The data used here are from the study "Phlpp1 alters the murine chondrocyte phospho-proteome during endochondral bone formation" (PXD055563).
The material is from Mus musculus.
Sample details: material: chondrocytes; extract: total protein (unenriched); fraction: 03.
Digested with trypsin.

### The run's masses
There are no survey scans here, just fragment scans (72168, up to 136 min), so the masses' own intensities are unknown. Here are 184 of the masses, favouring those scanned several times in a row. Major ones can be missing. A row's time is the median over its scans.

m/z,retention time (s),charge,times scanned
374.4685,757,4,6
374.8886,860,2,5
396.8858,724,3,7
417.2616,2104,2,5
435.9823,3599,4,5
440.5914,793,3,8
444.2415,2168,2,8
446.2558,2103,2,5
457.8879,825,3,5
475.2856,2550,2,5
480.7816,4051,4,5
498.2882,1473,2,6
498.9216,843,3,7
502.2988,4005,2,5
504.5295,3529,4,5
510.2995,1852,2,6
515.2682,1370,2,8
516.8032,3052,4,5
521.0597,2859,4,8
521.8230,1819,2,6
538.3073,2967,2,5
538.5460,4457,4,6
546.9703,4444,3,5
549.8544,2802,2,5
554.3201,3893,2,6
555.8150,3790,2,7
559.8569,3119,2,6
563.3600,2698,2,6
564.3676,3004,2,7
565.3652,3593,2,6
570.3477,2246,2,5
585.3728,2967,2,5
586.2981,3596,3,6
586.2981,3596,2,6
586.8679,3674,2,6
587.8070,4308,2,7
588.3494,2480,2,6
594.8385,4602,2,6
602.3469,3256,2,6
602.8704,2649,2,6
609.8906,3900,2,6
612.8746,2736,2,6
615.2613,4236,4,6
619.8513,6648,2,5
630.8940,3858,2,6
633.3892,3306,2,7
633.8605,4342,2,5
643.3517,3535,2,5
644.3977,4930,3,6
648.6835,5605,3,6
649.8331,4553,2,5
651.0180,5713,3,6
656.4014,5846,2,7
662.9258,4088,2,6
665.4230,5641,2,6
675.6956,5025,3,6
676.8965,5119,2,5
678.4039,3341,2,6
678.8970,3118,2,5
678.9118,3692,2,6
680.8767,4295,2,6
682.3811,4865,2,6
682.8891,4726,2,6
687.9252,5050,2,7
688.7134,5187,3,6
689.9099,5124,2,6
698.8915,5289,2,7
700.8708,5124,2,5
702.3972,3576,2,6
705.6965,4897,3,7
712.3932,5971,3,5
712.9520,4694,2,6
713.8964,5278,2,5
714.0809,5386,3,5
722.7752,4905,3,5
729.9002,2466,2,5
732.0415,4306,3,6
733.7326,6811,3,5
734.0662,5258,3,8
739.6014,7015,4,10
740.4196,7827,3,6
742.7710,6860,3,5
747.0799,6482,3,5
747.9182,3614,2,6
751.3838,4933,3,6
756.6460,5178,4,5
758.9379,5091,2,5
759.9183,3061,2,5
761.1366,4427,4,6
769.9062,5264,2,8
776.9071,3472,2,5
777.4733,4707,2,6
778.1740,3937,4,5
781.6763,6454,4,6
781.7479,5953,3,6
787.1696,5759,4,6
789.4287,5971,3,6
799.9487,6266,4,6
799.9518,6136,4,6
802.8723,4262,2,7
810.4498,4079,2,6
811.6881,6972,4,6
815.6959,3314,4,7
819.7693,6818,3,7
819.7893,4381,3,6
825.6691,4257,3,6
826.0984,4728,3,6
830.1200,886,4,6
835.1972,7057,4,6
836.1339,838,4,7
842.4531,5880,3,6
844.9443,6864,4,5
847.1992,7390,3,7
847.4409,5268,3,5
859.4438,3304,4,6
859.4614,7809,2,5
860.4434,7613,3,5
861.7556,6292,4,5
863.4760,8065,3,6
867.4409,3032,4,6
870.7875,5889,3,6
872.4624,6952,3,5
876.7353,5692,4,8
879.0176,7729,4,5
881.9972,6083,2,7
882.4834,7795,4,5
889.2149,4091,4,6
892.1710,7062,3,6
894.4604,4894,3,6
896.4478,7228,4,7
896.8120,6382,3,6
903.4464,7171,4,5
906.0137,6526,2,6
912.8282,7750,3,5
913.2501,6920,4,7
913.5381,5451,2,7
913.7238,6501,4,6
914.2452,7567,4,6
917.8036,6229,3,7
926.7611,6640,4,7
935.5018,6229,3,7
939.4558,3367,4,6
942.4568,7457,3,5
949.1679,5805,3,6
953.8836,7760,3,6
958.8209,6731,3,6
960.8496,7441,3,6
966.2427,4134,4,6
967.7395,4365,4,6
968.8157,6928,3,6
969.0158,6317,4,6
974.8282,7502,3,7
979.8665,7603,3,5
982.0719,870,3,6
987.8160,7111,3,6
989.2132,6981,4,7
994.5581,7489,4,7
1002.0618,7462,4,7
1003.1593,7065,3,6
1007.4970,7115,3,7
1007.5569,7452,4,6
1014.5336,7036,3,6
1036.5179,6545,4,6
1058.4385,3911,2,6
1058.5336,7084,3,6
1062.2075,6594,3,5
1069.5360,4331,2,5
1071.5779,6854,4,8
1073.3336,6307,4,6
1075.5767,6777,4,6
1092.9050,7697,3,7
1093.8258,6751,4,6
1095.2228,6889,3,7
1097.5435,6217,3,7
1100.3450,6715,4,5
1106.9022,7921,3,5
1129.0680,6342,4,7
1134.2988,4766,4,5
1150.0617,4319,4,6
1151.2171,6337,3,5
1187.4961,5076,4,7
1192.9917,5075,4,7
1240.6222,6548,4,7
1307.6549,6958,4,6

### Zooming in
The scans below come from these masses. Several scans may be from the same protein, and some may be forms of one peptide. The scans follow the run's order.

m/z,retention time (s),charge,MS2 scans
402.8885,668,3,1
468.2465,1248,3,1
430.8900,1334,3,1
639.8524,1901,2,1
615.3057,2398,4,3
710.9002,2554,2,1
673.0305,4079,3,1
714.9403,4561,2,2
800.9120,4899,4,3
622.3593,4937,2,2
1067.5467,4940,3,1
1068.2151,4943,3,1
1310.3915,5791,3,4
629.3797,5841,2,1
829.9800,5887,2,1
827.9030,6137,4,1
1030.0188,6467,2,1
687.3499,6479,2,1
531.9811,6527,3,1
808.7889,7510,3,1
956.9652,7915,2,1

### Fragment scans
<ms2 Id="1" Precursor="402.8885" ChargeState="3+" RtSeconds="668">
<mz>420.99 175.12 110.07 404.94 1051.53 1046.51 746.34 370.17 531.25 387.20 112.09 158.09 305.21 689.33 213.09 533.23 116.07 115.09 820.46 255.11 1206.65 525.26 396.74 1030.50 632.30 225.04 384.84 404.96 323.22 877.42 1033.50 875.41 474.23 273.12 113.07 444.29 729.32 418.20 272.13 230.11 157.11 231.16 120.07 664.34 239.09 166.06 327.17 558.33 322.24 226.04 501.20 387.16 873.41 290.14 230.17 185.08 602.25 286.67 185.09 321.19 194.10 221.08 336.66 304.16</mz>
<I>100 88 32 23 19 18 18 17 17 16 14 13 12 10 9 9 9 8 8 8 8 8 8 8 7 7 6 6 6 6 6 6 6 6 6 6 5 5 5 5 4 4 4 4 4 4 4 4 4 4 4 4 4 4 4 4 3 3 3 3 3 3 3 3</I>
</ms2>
Peak identities: 112.09 immonium R-17, 157.11 y1-18, 158.09 y1-17, 175.12 y1, 194.10 y3^2, 231.16 b1^2, 272.13 y2-18, 273.12 y2-17, 290.14 y2, 305.21 whole tag, 370.17 y3-17, 387.20 y3, 474.23 y4, 531.25 y5, 558.33 b2-17, 632.30 y6, 729.32 y7-17, 746.34 y7, 820.46 b5, 1206.65 precursor
Interpretation: (tmtpro)-RNTGSPDR
How sure: 0.99
Source protein: Tyrosine-protein kinase BAZ1B (Baz1b, Q9Z277)

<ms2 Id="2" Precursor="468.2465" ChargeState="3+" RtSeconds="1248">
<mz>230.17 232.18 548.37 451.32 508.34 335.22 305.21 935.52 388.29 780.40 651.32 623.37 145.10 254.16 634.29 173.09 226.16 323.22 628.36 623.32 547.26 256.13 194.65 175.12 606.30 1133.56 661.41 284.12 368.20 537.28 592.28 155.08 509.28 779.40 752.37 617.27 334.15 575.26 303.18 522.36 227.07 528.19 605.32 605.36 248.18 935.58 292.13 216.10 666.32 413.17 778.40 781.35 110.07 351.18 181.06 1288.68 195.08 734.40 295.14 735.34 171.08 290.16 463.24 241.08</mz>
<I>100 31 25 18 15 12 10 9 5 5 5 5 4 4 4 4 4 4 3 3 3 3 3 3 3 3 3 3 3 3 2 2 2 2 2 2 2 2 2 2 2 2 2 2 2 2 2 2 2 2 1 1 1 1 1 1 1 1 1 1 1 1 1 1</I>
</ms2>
Peak identities: 195.08 b2-17, 226.16 y1^2, 305.21 whole tag, 351.18 b3-17, 368.20 b3, 451.32 y1, 508.34 y2, 605.36 y3-18, 623.32 a6, 623.37 y3, 634.29 b6-17, 651.32 b6, 734.40 y4-18, 1288.68 y9
Interpretation: NPRPGEEDGK(tmtpro)
How sure: 0.99
Source protein: Guanylate kinase (Guk1, Q64520)

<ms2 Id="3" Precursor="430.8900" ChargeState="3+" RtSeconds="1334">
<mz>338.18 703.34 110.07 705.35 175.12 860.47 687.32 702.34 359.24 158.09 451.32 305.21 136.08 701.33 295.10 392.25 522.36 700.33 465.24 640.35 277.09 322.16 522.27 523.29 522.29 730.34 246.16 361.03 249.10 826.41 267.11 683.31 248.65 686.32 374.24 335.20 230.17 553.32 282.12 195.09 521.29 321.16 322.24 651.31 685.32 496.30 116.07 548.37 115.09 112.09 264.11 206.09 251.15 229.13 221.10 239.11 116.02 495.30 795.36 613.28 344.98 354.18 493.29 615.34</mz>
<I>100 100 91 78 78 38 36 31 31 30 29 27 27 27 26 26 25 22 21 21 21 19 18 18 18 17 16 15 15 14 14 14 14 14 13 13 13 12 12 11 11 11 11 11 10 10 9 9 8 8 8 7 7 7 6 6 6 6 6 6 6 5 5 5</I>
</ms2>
Peak identities: 110.07 immonium H, 112.09 immonium R-17, 158.09 y1-17, 175.12 y1, 229.13 y2-17, 246.16 y2, 248.65 y4^2, 282.12 SGH internal, 305.21 whole tag, 359.24 y3, 465.24 b1, 496.30 y4, 522.27 b2, 553.32 y5, 640.35 y6, 651.31 b3, 795.36 b5, 826.41 y8
Interpretation: (tmtpro)-C(cam)GESGHLAR
How sure: 0.99
Source protein: CCHC-type zinc finger nucleic acid binding protein (Cnbp, P53996)

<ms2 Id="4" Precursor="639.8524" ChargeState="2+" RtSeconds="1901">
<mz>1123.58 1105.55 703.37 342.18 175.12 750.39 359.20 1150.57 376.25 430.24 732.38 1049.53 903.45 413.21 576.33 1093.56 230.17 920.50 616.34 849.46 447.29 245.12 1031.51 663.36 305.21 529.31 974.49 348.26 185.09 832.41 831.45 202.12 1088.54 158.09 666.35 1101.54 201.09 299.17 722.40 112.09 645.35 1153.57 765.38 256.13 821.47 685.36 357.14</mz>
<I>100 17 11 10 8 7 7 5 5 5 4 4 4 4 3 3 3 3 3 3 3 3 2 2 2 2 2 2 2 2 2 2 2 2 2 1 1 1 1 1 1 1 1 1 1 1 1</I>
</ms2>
Peak identities: 112.09 immonium R-17, 158.09 y1-17, 175.12 y1, 245.12 y2-17, 256.13 APS internal, 305.21 whole tag, 342.18 y3-17, 348.26 a1, 359.20 y3, 376.25 b1, 413.21 y4-17, 430.24 y4, 447.29 b2, 529.31 y5, 576.33 b3, 616.34 y6, 645.35 b4-18, 663.36 b4, 685.36 y7-18, 703.37 y7, 722.40 a5, 732.38 b5-18, 750.39 b5, 821.47 a6, 831.45 b6-18, 832.41 y8, 849.46 b6, 903.45 y9, 920.50 b7
Interpretation: (tmtpro)-AAESSVAPSR
How sure: 0.99
Source protein: Small ribosomal subunit protein mS35 (Mrps35, Q8BJZ4)

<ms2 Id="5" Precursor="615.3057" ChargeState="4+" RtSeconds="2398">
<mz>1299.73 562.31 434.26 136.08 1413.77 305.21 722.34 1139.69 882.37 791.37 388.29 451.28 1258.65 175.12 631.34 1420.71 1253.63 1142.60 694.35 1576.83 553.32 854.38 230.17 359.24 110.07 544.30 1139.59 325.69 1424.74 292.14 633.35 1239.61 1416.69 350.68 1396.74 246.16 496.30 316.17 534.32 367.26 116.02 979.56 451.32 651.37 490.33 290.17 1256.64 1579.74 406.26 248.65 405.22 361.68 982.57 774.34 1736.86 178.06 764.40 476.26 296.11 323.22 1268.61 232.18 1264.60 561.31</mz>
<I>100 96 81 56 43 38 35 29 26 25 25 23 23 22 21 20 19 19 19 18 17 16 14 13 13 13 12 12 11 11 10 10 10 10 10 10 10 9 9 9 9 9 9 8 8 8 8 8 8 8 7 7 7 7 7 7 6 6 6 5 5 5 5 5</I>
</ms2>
Peak identities: 110.07 immonium H, 136.08 immonium Y, 175.12 y1, 246.16 y2, 248.65 y4^2, 292.14 PGH internal, 305.21 whole tag, 325.69 y6^2, 359.24 y3, 405.22 PGHL internal, 406.26 a1, 434.26 b1, 476.26 PGHLA internal, 490.33 GK(tmtpro) internal, 496.30 y4, 534.32 a2, 544.30 b2-18, 553.32 y5, 562.31 b2, 633.35 y6-17, 694.35 a3, 722.34 b3, 764.40 NC(cam)GK(tmtpro) internal, 854.38 a4, 882.37 b4, 1139.69 y8, 1299.73 y9, 1396.74 y10-17, 1413.77 y10, 1576.83 y11, 1736.86 y12
Interpretation: (tmtpro)-EQC(cam)C(cam)YNC(cam)GK(tmtpro)PGHLAR
How sure: 0.99
Source protein: CCHC-type zinc finger nucleic acid binding protein (Cnbp, P53996)

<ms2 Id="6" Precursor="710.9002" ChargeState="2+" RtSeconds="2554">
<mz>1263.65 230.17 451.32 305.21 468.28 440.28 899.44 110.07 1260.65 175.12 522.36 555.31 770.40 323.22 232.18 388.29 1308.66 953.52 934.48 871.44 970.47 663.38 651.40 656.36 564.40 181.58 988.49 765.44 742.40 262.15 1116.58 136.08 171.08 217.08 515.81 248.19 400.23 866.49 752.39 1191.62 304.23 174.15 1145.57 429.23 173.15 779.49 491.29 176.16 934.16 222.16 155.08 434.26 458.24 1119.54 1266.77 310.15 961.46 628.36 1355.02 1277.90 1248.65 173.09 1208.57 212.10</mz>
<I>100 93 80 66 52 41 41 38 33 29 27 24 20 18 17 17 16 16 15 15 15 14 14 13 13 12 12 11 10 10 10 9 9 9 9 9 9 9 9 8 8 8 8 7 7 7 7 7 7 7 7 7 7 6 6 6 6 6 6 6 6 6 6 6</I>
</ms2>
Peak identities: 136.08 immonium Y, 305.21 whole tag, 440.28 a1, 451.32 y1, 468.28 b1, 522.36 y2, 555.31 b2, 628.36 a3, 651.40 y3, 656.36 b3, 742.40 a4, 752.39 b4-18, 765.44 y4, 770.40 b4, 866.49 y5, 871.44 a5, 899.44 b5, 953.52 y6, 970.47 b6
Interpretation: (tmtpro)-YSTNEAK(tmtpro)
How sure: 0.99
Source protein: H(+)/Cl(-) exchange transporter 3 (Clcn3, P51791)
Further peaks fit a co-eluting peptide: (tmtpro)-WATHGEPNPVNSHPQR/3 at m/z 711.03, with 175.12 y1, 400.23 y3, 663.38 b3, 934.48 y8, 1145.57 y10

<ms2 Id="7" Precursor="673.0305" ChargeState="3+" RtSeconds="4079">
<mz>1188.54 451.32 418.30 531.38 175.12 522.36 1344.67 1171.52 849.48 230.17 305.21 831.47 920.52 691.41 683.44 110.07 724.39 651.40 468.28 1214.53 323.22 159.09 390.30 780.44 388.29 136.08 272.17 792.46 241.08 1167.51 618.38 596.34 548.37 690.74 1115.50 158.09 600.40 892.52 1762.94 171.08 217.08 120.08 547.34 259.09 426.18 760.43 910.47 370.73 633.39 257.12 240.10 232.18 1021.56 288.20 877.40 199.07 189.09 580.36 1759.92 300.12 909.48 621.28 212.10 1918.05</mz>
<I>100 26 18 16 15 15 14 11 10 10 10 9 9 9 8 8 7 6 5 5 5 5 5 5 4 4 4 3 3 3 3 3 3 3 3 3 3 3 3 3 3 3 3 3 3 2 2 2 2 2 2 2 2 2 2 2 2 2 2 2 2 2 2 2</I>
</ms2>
Peak identities: 305.21 whole tag, 390.30 a1, 418.30 b1, 451.32 y1, 522.36 y2, 531.38 b2, 633.39 y3-18, 651.40 y3, 691.41 b3, 780.44 y4, 792.46 b4, 831.47 b5-18, 849.48 b5, 892.52 a6, 909.48 y5, 920.52 b6, 1021.56 b7
Interpretation: (tmtpro)-IIC(cam)TGATSEEEAK(tmtpro)
How sure: 0.99
Source protein: TATA box-binding protein-like 1 (Tbpl1, P62340)
Further peaks fit a co-eluting peptide: (tmtpro)-YQQWMER/2 at m/z 672.84, with 175.12 y1, 596.34 b2, 621.28 y4, 724.39 b3, 877.40 y6, 910.47 b4

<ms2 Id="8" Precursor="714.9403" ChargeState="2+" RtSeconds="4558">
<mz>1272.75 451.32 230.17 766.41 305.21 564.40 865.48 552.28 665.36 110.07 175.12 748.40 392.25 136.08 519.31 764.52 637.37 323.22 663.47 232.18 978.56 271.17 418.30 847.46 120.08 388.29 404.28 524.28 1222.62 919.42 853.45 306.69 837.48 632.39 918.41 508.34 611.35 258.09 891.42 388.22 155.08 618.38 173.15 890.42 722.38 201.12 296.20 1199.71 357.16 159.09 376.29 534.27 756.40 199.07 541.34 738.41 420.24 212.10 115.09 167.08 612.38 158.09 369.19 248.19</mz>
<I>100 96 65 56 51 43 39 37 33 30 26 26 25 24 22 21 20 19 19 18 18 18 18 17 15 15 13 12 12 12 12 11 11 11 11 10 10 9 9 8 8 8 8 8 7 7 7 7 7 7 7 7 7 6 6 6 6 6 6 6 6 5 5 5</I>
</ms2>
Peak identities: 305.21 whole tag, 392.25 b1, 451.32 y1, 524.28 a2, 534.27 b2-18, 552.28 b2, 564.40 y2, 637.37 a3, 663.47 y3, 665.36 b3, 738.41 a4, 748.40 b4-18, 764.52 y4, 766.41 b4, 837.48 a5, 847.46 b5-18, 865.48 b5, 978.56 b6
Interpretation: (tmtpro)-SC(cam)ITVLK(tmtpro)
How sure: 0.99
Source protein: E3 ubiquitin-protein ligase TRIM47 (Trim47, Q8C0E3)

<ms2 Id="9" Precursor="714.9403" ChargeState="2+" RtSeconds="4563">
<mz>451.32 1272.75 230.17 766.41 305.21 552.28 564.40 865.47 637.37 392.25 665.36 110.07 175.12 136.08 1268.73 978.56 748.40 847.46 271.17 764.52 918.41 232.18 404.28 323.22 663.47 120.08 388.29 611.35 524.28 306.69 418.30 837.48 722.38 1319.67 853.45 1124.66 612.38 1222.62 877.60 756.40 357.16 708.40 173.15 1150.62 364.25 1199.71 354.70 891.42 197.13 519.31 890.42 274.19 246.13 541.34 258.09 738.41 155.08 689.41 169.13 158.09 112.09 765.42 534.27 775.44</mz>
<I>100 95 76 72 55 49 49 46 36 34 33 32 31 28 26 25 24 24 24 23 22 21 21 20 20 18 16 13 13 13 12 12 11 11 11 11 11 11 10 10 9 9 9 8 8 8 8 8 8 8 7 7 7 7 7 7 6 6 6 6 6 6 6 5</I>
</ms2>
Same precursor as scan 8 and at about the same time. The peaks in common include that scan's b3, b4, b5, b6, y1, y2, y3 and y4.
Peak identities: 305.21 whole tag, 364.25 a1, 392.25 b1, 451.32 y1, 524.28 a2, 534.27 b2-18, 552.28 b2, 564.40 y2, 637.37 a3, 663.47 y3, 665.36 b3, 738.41 a4, 748.40 b4-18, 764.52 y4, 766.41 b4, 837.48 a5, 847.46 b5-18, 865.47 b5, 877.60 y5, 978.56 b6
Interpretation: (tmtpro)-SC(cam)ITVLK(tmtpro)
How sure: 0.99
Source protein: E3 ubiquitin-protein ligase TRIM47 (Trim47, Q8C0E3)

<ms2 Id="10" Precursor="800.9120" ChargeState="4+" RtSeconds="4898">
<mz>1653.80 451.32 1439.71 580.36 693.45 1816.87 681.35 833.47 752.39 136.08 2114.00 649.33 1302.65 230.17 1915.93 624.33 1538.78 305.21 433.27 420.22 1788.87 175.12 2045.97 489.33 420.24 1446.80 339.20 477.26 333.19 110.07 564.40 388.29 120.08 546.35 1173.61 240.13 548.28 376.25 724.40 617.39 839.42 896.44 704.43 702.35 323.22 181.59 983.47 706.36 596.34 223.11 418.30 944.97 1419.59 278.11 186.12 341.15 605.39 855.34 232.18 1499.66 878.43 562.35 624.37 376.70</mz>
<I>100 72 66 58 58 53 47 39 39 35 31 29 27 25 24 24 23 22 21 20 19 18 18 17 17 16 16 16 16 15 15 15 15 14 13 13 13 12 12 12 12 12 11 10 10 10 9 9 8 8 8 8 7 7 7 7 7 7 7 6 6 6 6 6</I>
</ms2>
Peak identities: 110.07 immonium H, 136.08 immonium Y, 278.11 YN internal, 305.21 whole tag, 341.15 PQD internal, 433.27 b1, 451.32 y1, 546.35 b2, 562.35 y2-18, 580.36 y2, 617.39 b3, 693.45 y3, 704.43 b4, 833.47 b5, 1173.61 b8, 1302.65 b9, 1439.71 b10, 1538.78 b11, 1653.80 b12, 1788.87 a13, 1816.87 b13, 1915.93 b14, 2114.00 b16-18
Interpretation: (tmtpro)-QIASEPQDEHVDYVESYNVIEK(tmtpro)
How sure: 0.99
Source protein: Matrilin-1 (Matn1, P51942)

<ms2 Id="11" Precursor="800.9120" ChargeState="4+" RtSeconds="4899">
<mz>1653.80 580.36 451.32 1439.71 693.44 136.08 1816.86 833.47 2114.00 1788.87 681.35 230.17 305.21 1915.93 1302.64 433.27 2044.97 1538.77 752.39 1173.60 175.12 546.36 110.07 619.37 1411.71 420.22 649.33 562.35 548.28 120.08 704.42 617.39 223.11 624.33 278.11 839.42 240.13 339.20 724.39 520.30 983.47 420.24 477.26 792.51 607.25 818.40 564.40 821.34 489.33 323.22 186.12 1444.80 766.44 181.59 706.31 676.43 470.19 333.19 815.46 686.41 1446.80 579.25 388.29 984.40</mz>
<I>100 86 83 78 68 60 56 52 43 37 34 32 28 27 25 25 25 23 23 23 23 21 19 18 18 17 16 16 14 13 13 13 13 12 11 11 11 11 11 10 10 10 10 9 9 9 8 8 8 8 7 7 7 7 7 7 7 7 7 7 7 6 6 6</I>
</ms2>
The same precursor as scan 10 and at about the same time. Recurring here: scan 10's b10, b11, b12, b13, b14, y1, y2 and y3.
Peak identities: 110.07 immonium H, 136.08 immonium Y, 278.11 YN internal, 305.21 whole tag, 433.27 b1, 451.32 y1, 470.19 EPQD internal, 546.36 b2, 562.35 y2-18, 580.36 y2, 607.25 PQDEH internal, 617.39 b3, 676.43 a4, 686.41 b4-18, 693.44 y3, 704.42 b4, 706.31 PQDEHV internal, 792.51 y4, 815.46 b5-18, 818.40 b12-18^2, 833.47 b5, 1173.60 b8, 1302.64 b9, 1411.71 a10, 1439.71 b10, 1538.77 b11, 1653.80 b12, 1788.87 a13, 1816.86 b13, 1915.93 b14, 2044.97 b15, 2114.00 b16-18
Interpretation: (tmtpro)-QIASEPQDEHVDYVESYNVIEK(tmtpro)
How sure: 0.99
Source protein: Matrilin-1 (Matn1, P51942)

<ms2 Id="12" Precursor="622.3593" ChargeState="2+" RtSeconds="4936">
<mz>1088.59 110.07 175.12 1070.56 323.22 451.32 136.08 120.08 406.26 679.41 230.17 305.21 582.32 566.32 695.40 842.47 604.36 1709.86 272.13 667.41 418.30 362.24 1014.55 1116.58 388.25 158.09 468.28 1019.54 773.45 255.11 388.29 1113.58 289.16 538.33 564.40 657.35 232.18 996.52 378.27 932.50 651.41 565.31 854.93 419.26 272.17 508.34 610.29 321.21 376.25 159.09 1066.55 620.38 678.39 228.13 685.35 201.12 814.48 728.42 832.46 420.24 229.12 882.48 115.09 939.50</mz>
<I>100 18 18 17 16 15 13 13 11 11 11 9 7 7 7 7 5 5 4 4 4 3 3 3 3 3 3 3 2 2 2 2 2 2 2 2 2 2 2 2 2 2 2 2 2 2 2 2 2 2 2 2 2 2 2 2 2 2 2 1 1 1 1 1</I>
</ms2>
Peak identities: 120.08 immonium F, 136.08 immonium Y, 158.09 y1-17, 175.12 y1, 272.13 y2-17, 289.16 y2, 305.21 whole tag, 362.24 b1, 419.26 b2, 538.33 a3, 565.31 y4, 566.32 b3, 651.41 a4, 678.39 y5, 679.41 b4, 814.48 a5, 842.47 b5, 882.48 y7
Interpretation: (tmtpro)-GGFLYLNR
How sure: 0.99
Source protein: Tyrosine-protein kinase BAZ1B (Baz1b, Q9Z277)

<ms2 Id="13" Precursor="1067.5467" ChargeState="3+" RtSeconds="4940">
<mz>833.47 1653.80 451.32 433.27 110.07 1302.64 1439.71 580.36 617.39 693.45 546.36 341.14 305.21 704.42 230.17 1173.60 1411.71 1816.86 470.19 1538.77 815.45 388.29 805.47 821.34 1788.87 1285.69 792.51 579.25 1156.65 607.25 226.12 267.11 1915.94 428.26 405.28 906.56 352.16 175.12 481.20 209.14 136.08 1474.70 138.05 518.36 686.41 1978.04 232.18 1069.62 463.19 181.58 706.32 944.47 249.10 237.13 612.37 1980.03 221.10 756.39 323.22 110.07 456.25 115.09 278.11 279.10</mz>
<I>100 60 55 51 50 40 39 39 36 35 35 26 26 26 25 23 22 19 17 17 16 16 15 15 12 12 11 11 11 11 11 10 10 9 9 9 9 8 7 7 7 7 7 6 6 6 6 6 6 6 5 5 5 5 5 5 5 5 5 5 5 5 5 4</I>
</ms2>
The same neutral mass as scan 10, in a different charge state. Recurring here: that scan's b10, b11, b12, b13, b14, y1, y2 and y3.
Peak identities: 110.07 immonium H, 136.08 immonium Y, 209.14 HV-28 internal, 226.12 PQ internal, 237.13 HV internal, 249.10 EH-18 internal, 267.11 EH internal, 278.11 YN internal, 279.10 DY internal, 305.21 whole tag, 341.14 PQD internal, 352.16 HVD internal, 405.28 a1, 433.27 b1, 451.32 y1, 470.19 EPQD internal, 481.20 DEHV internal, 518.36 a2, 546.36 b2, 580.36 y2, 607.25 PQDEH internal, 617.39 b3, 686.41 b4-18, 693.45 y3, 704.42 b4, 706.32 PQDEHV internal, 792.51 y4, 805.47 a5, 815.45 b5-18, 833.47 b5, 906.56 y5, 1069.62 y6, 1156.65 y7, 1173.60 b8, 1285.69 y8, 1302.64 b9, 1411.71 a10, 1439.71 b10, 1538.77 b11, 1653.80 b12, 1788.87 a13, 1816.86 b13, 1915.94 b14
Interpretation: (tmtpro)-QIASEPQDEHVDYVESYNVIEK(tmtpro)
How sure: 0.99
Source protein: Matrilin-1 (Matn1, P51942)

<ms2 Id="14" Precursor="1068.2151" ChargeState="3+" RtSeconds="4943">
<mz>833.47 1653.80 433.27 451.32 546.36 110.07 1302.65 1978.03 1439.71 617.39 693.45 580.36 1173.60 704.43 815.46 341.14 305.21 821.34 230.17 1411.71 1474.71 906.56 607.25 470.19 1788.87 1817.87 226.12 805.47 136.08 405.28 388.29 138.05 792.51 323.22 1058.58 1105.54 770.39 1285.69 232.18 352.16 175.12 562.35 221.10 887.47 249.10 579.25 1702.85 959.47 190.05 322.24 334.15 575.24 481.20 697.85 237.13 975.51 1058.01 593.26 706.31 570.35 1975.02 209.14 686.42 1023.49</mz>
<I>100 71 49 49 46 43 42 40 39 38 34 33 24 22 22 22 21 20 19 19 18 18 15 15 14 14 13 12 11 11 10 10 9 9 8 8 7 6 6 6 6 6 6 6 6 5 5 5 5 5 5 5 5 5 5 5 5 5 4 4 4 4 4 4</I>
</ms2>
Peak identities: 110.07 immonium H, 136.08 immonium Y, 209.14 HV-28 internal, 226.12 PQ internal, 237.13 HV internal, 305.21 whole tag, 341.14 PQD internal, 352.16 HVD internal, 405.28 a1, 433.27 b1, 451.32 y1, 470.19 EPQD internal, 481.20 DEHV internal, 546.36 b2, 562.35 y2-18, 580.36 y2, 607.25 PQDEH internal, 617.39 b3, 686.42 b4-18, 693.45 y3, 704.43 b4, 706.31 PQDEHV internal, 792.51 y4, 805.47 a5, 815.46 b5-18, 833.47 b5, 906.56 y5, 1058.58 b7, 1173.60 b8, 1285.69 y8, 1302.65 b9, 1411.71 a10, 1439.71 b10, 1653.80 b12
Interpretation: (tmtpro)-QIASEPQDEHVDYVESYNVIEK(tmtpro) with an M+2 precursor
How sure: 0.99
Source protein: Matrilin-1 (Matn1, P51942)

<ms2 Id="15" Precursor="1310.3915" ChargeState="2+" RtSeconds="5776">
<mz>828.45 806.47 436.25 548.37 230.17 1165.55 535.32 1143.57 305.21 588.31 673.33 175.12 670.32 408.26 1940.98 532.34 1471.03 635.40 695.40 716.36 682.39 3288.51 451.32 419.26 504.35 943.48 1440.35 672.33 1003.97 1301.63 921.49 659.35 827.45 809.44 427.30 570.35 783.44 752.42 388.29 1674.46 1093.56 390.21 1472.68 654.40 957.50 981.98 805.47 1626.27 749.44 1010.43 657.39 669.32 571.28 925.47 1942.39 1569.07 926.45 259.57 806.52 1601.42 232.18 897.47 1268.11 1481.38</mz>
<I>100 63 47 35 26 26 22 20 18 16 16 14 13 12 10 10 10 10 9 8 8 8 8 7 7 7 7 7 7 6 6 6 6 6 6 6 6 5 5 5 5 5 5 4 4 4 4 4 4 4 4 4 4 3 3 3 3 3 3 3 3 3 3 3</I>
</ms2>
Peak identities: none
Interpretation: none found

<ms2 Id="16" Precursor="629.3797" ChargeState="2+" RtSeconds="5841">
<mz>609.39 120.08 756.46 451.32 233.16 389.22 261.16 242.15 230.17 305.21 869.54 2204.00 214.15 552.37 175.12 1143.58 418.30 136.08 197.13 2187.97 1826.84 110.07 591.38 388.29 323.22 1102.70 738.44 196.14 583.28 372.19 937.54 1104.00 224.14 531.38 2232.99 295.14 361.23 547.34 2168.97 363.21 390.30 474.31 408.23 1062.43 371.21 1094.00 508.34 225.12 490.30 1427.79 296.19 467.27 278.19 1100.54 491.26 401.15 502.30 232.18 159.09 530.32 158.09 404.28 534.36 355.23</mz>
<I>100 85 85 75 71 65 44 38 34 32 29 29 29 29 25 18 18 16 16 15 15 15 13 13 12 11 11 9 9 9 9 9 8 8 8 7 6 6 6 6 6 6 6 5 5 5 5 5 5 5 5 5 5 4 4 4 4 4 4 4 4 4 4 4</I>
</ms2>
Peak identities: 120.08 immonium F, 214.15 LQ-28 internal, 233.16 a2, 242.15 LQ internal, 261.16 b2, 305.21 whole tag, 355.23 LQL internal, 371.21 b3-18, 372.19 b3-17, 389.22 b3, 451.32 y1, 490.30 y6-18^2, 502.30 b4, 534.36 y2-18, 552.37 y2, 591.38 y3-18, 609.39 y3, 738.44 y4-18, 756.46 y4, 869.54 y5
Interpretation: FLQLFGTK(tmtpro)
How sure: 0.99
Source protein: E3 ubiquitin-protein ligase TRIM47 (Trim47, Q8C0E3)

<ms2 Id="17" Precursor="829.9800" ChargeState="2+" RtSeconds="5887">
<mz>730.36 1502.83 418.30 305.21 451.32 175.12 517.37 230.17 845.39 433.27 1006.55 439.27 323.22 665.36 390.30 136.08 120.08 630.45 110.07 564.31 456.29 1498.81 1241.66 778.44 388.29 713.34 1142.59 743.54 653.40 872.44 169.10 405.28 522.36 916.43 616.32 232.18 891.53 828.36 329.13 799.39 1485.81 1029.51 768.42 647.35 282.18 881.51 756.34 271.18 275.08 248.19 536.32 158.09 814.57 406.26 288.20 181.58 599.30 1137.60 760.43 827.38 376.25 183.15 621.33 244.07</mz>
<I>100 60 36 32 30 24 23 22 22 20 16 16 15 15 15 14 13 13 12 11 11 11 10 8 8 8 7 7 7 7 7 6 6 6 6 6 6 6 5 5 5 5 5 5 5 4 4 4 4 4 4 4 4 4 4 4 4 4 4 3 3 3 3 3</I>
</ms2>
Peak identities: 305.21 whole tag, 405.28 a1, 433.27 b1, 451.32 y1, 522.36 y2, 536.32 a2, 564.31 b2, 647.35 b3-18, 653.40 y3, 665.36 b3, 760.43 b4-18, 768.42 y4, 778.44 b4, 881.51 y5, 891.53 b5, 1006.55 b6, 1137.60 b7
Interpretation: (tmtpro)-QMTLLDMAK(tmtpro)
How sure: 0.99
Source protein: Tyrosine-protein kinase BAZ1B (Baz1b, Q9Z277)

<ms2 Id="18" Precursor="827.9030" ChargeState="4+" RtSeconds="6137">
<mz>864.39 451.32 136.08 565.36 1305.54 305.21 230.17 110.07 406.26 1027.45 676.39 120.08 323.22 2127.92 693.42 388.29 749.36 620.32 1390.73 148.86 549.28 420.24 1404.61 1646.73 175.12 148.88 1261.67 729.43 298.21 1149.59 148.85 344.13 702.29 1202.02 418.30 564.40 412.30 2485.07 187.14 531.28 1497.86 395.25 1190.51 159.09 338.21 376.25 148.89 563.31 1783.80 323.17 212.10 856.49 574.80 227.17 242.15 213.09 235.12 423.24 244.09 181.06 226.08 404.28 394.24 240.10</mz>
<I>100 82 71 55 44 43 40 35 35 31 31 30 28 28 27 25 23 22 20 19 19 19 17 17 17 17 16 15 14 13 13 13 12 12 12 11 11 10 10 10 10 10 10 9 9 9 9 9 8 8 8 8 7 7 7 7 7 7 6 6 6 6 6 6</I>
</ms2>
Peak identities: 110.07 immonium H, 120.08 immonium F, 136.08 immonium Y, 235.12 HP internal, 242.15 IQ internal, 305.21 whole tag, 344.13 PMD internal, 420.24 b1, 451.32 y1, 549.28 b2, 565.36 y2, 620.32 b3, 676.39 y3-17, 693.42 y3, 749.36 b4, 864.39 b5, 1027.45 b6, 1190.51 b7, 1305.54 b8, 1404.61 b9, 1646.73 b11, 1783.80 b12, 2485.07 b18-18
Interpretation: (tmtpro)-DEAEDYYDVIEHPMDFQTIQNK(tmtpro)
How sure: 0.99
Source protein: Tyrosine-protein kinase BAZ1B (Baz1b, Q9Z277)

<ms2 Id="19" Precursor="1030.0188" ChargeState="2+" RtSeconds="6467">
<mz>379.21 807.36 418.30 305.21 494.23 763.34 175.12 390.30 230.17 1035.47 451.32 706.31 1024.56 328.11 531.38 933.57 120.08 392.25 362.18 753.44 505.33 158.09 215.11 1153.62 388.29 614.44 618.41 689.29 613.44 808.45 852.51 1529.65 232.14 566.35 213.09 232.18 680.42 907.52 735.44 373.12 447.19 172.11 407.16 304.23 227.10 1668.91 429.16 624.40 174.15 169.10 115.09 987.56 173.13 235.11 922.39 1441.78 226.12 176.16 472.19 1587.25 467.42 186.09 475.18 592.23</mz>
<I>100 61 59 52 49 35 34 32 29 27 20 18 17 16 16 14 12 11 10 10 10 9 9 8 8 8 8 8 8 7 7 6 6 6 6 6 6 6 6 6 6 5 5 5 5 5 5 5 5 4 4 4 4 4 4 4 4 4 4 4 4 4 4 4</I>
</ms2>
Peak identities: 120.08 immonium F, 158.09 y1-17, 175.12 y1, 213.09 PD internal, 215.11 y2-17, 232.14 y2, 305.21 whole tag, 328.11 PDD internal, 362.18 y3-17, 379.21 y3, 390.30 a1, 407.16 SGFD internal, 418.30 b1, 429.16 DTPD internal, 475.18 PDDF internal, 494.23 y4, 531.38 b2, 592.23 y5-17, 618.41 b3, 689.29 y6-17, 706.31 y6, 807.36 y7, 922.39 y8, 1024.56 b7, 1035.47 y9
Interpretation: (tmtpro)-LLSSGFDIDTPDDFGR
How sure: 0.99
Source protein: Serine/threonine-protein phosphatase 6 regulatory ankyrin repeat subunit A (Ankrd28, Q505D1)

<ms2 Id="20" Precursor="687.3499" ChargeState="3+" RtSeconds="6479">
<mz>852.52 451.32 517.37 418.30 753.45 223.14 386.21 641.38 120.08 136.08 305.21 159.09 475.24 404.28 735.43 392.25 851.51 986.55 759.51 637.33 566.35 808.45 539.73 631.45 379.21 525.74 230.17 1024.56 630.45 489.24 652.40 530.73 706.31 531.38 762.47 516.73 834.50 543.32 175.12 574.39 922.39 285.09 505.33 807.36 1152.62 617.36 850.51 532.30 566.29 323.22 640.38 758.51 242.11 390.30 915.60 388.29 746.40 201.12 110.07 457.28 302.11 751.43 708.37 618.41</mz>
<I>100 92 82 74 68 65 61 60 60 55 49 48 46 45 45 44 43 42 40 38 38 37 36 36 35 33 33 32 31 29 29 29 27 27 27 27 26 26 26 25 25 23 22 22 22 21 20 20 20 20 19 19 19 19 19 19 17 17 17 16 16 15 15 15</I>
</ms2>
Peak identities: 120.08 immonium F, 175.12 y1, 305.21 whole tag, 379.21 y3, 390.30 a1, 418.30 b1, 531.38 b2, 618.41 b3, 706.31 y6, 762.47 b5, 807.36 y7, 922.39 y8, 1024.56 b7
Interpretation: (tmtpro)-LLSSGFDIDTPDDFGR with an M+1 precursor
How sure: 0.99
Source protein: Serine/threonine-protein phosphatase 6 regulatory ankyrin repeat subunit A (Ankrd28, Q505D1)

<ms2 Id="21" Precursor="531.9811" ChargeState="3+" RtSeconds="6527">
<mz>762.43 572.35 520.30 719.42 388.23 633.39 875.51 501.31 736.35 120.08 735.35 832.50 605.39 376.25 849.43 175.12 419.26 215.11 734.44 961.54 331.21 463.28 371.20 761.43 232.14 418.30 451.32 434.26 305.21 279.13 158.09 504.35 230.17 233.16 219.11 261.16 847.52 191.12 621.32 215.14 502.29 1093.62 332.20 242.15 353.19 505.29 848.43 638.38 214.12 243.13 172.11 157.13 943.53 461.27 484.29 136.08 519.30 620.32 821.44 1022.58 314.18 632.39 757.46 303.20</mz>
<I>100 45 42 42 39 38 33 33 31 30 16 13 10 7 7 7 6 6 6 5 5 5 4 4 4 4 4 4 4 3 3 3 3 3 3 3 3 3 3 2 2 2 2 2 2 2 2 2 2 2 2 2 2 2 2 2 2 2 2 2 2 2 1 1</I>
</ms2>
Peak identities: 120.08 immonium F, 158.09 y1-17, 175.12 y1, 191.12 FA-28 internal, 214.12 GVG internal, 215.11 y2-17, 215.14 IE-28 internal, 219.11 FA internal, 232.14 y2, 233.16 LF-28 internal, 242.15 AIG internal, 243.13 IE internal, 261.16 LF internal, 305.21 whole tag, 314.18 y3-17, 331.21 y3, 332.20 LFA internal, 371.20 y4-17, 376.25 b1, 388.23 y4, 463.28 b2, 484.29 y5-17, 501.31 y5, 502.29 b3-18, 520.30 b3, 572.35 y6, 605.39 a4, 633.39 b4, 719.42 y7, 734.44 a5, 762.43 b5, 832.50 y8, 847.52 a6, 875.51 b6, 943.53 y9-18, 961.54 y9, 1022.58 b7, 1093.62 b8
Interpretation: (tmtpro)-ASGIELFAIGVGR
How sure: 0.99
Source protein: Matrilin-1 (Matn1, P51942)

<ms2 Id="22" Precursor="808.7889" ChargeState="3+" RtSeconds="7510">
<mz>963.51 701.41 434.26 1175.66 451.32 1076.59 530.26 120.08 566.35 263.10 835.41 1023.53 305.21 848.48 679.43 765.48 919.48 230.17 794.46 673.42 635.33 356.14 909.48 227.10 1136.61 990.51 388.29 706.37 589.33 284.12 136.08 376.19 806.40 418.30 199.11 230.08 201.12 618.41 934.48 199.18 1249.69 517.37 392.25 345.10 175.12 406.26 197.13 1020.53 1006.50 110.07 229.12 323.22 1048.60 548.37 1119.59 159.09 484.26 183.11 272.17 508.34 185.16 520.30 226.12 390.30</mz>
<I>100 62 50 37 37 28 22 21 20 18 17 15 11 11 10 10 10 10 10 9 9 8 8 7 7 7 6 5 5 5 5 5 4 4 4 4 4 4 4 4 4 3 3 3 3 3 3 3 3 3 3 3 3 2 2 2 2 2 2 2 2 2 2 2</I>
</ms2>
Peak identities: 120.08 immonium F, 201.12 DL-28 internal, 229.12 DL internal, 230.08 ND internal, 263.10 FD internal, 305.21 whole tag, 345.10 NDD internal, 376.19 LFD internal, 406.26 a1, 434.26 b1, 451.32 y1, 530.26 PGLFD internal, 566.35 y2, 673.42 a4, 679.43 y3, 701.41 b4, 794.46 y4, 848.48 b5, 909.48 y5, 963.51 b6, 1006.50 y6-17, 1023.53 y6, 1048.60 a7, 1076.59 b7, 1119.59 y7-17, 1136.61 y7, 1175.66 b8, 1249.69 y8
Interpretation: (tmtpro)-EPGLFDLVIINDDLDK(tmtpro)
How sure: 0.99
Source protein: Guanylate kinase (Guk1, Q64520)

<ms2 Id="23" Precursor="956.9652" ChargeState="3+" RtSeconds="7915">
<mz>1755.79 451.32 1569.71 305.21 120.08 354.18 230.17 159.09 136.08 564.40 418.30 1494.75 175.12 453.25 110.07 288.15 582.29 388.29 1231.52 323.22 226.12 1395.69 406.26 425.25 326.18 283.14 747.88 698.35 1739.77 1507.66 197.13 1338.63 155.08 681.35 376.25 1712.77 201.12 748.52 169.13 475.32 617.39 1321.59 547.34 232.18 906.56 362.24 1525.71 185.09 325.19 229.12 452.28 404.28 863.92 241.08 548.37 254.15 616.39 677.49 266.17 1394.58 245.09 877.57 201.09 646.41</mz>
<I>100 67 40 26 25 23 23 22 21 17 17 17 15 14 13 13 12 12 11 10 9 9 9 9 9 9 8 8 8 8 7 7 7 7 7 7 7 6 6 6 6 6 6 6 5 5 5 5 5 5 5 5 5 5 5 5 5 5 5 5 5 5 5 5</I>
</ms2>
Peak identities: none
Interpretation: unknown

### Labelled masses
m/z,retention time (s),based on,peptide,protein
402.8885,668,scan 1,(tmtpro)-RNTGSPDR,Baz1b
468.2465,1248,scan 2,NPRPGEEDGK(tmtpro),Guk1
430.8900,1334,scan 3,(tmtpro)-C(cam)GESGHLAR,Cnbp
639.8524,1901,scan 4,(tmtpro)-AAESSVAPSR,Mrps35
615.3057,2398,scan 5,(tmtpro)-EQC(cam)C(cam)YNC(cam)GK(tmtpro)PGHLAR,Cnbp
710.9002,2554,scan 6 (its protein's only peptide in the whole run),(tmtpro)-YSTNEAK(tmtpro),Clcn3 (rests on one peptide)
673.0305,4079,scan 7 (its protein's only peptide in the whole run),(tmtpro)-IIC(cam)TGATSEEEAK(tmtpro),Tbpl1 (rests on one peptide)
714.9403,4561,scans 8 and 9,(tmtpro)-SC(cam)ITVLK(tmtpro),Trim47
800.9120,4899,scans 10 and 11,(tmtpro)-QIASEPQDEHVDYVESYNVIEK(tmtpro),Matn1
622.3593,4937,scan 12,(tmtpro)-GGFLYLNR,Baz1b
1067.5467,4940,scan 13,(tmtpro)-QIASEPQDEHVDYVESYNVIEK(tmtpro),Matn1
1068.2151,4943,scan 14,(tmtpro)-QIASEPQDEHVDYVESYNVIEK(tmtpro) with an M+2 precursor,Matn1
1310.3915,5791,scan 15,unlabelled,-
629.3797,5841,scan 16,FLQLFGTK(tmtpro),Trim47
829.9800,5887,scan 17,(tmtpro)-QMTLLDMAK(tmtpro),Baz1b
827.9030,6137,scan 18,(tmtpro)-DEAEDYYDVIEHPMDFQTIQNK(tmtpro),Baz1b
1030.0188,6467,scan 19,(tmtpro)-LLSSGFDIDTPDDFGR,Ankrd28
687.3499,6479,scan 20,(tmtpro)-LLSSGFDIDTPDDFGR with an M+1 precursor,Ankrd28
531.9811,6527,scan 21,(tmtpro)-ASGIELFAIGVGR,Matn1
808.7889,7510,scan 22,(tmtpro)-EPGLFDLVIINDDLDK(tmtpro),Guk1
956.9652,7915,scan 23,unlabelled,-

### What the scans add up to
- Scans 1, 12, 17 and 18: 4 peptides of Tyrosine-protein kinase BAZ1B (Baz1b, Q9Z277). These scans cover residues 308-315, 438-446, 647-654 and 1367-1388 of its 1479 residues.
- Scans 2 and 22: 2 peptides of Guanylate kinase (Guk1, Q64520). These scans cover residues 42-51 and 161-176 of its 198 residues.
- Scans 3 and 5: 2 peptides of CCHC-type zinc finger nucleic acid binding protein (Cnbp, P53996). These scans cover residues 96-110 and 162-170 of its 178 residues.
- Scans 8, 9 and 16: 2 peptides of E3 ubiquitin-protein ligase TRIM47 (Trim47, Q8C0E3). These scans cover residues 443-450 and 633-639 of its 641 residues.
- Scans 10, 11, 13, 14 and 21: 2 peptides of Matrilin-1 (Matn1, P51942). These scans cover residues 174-186 and 194-215 of its 500 residues.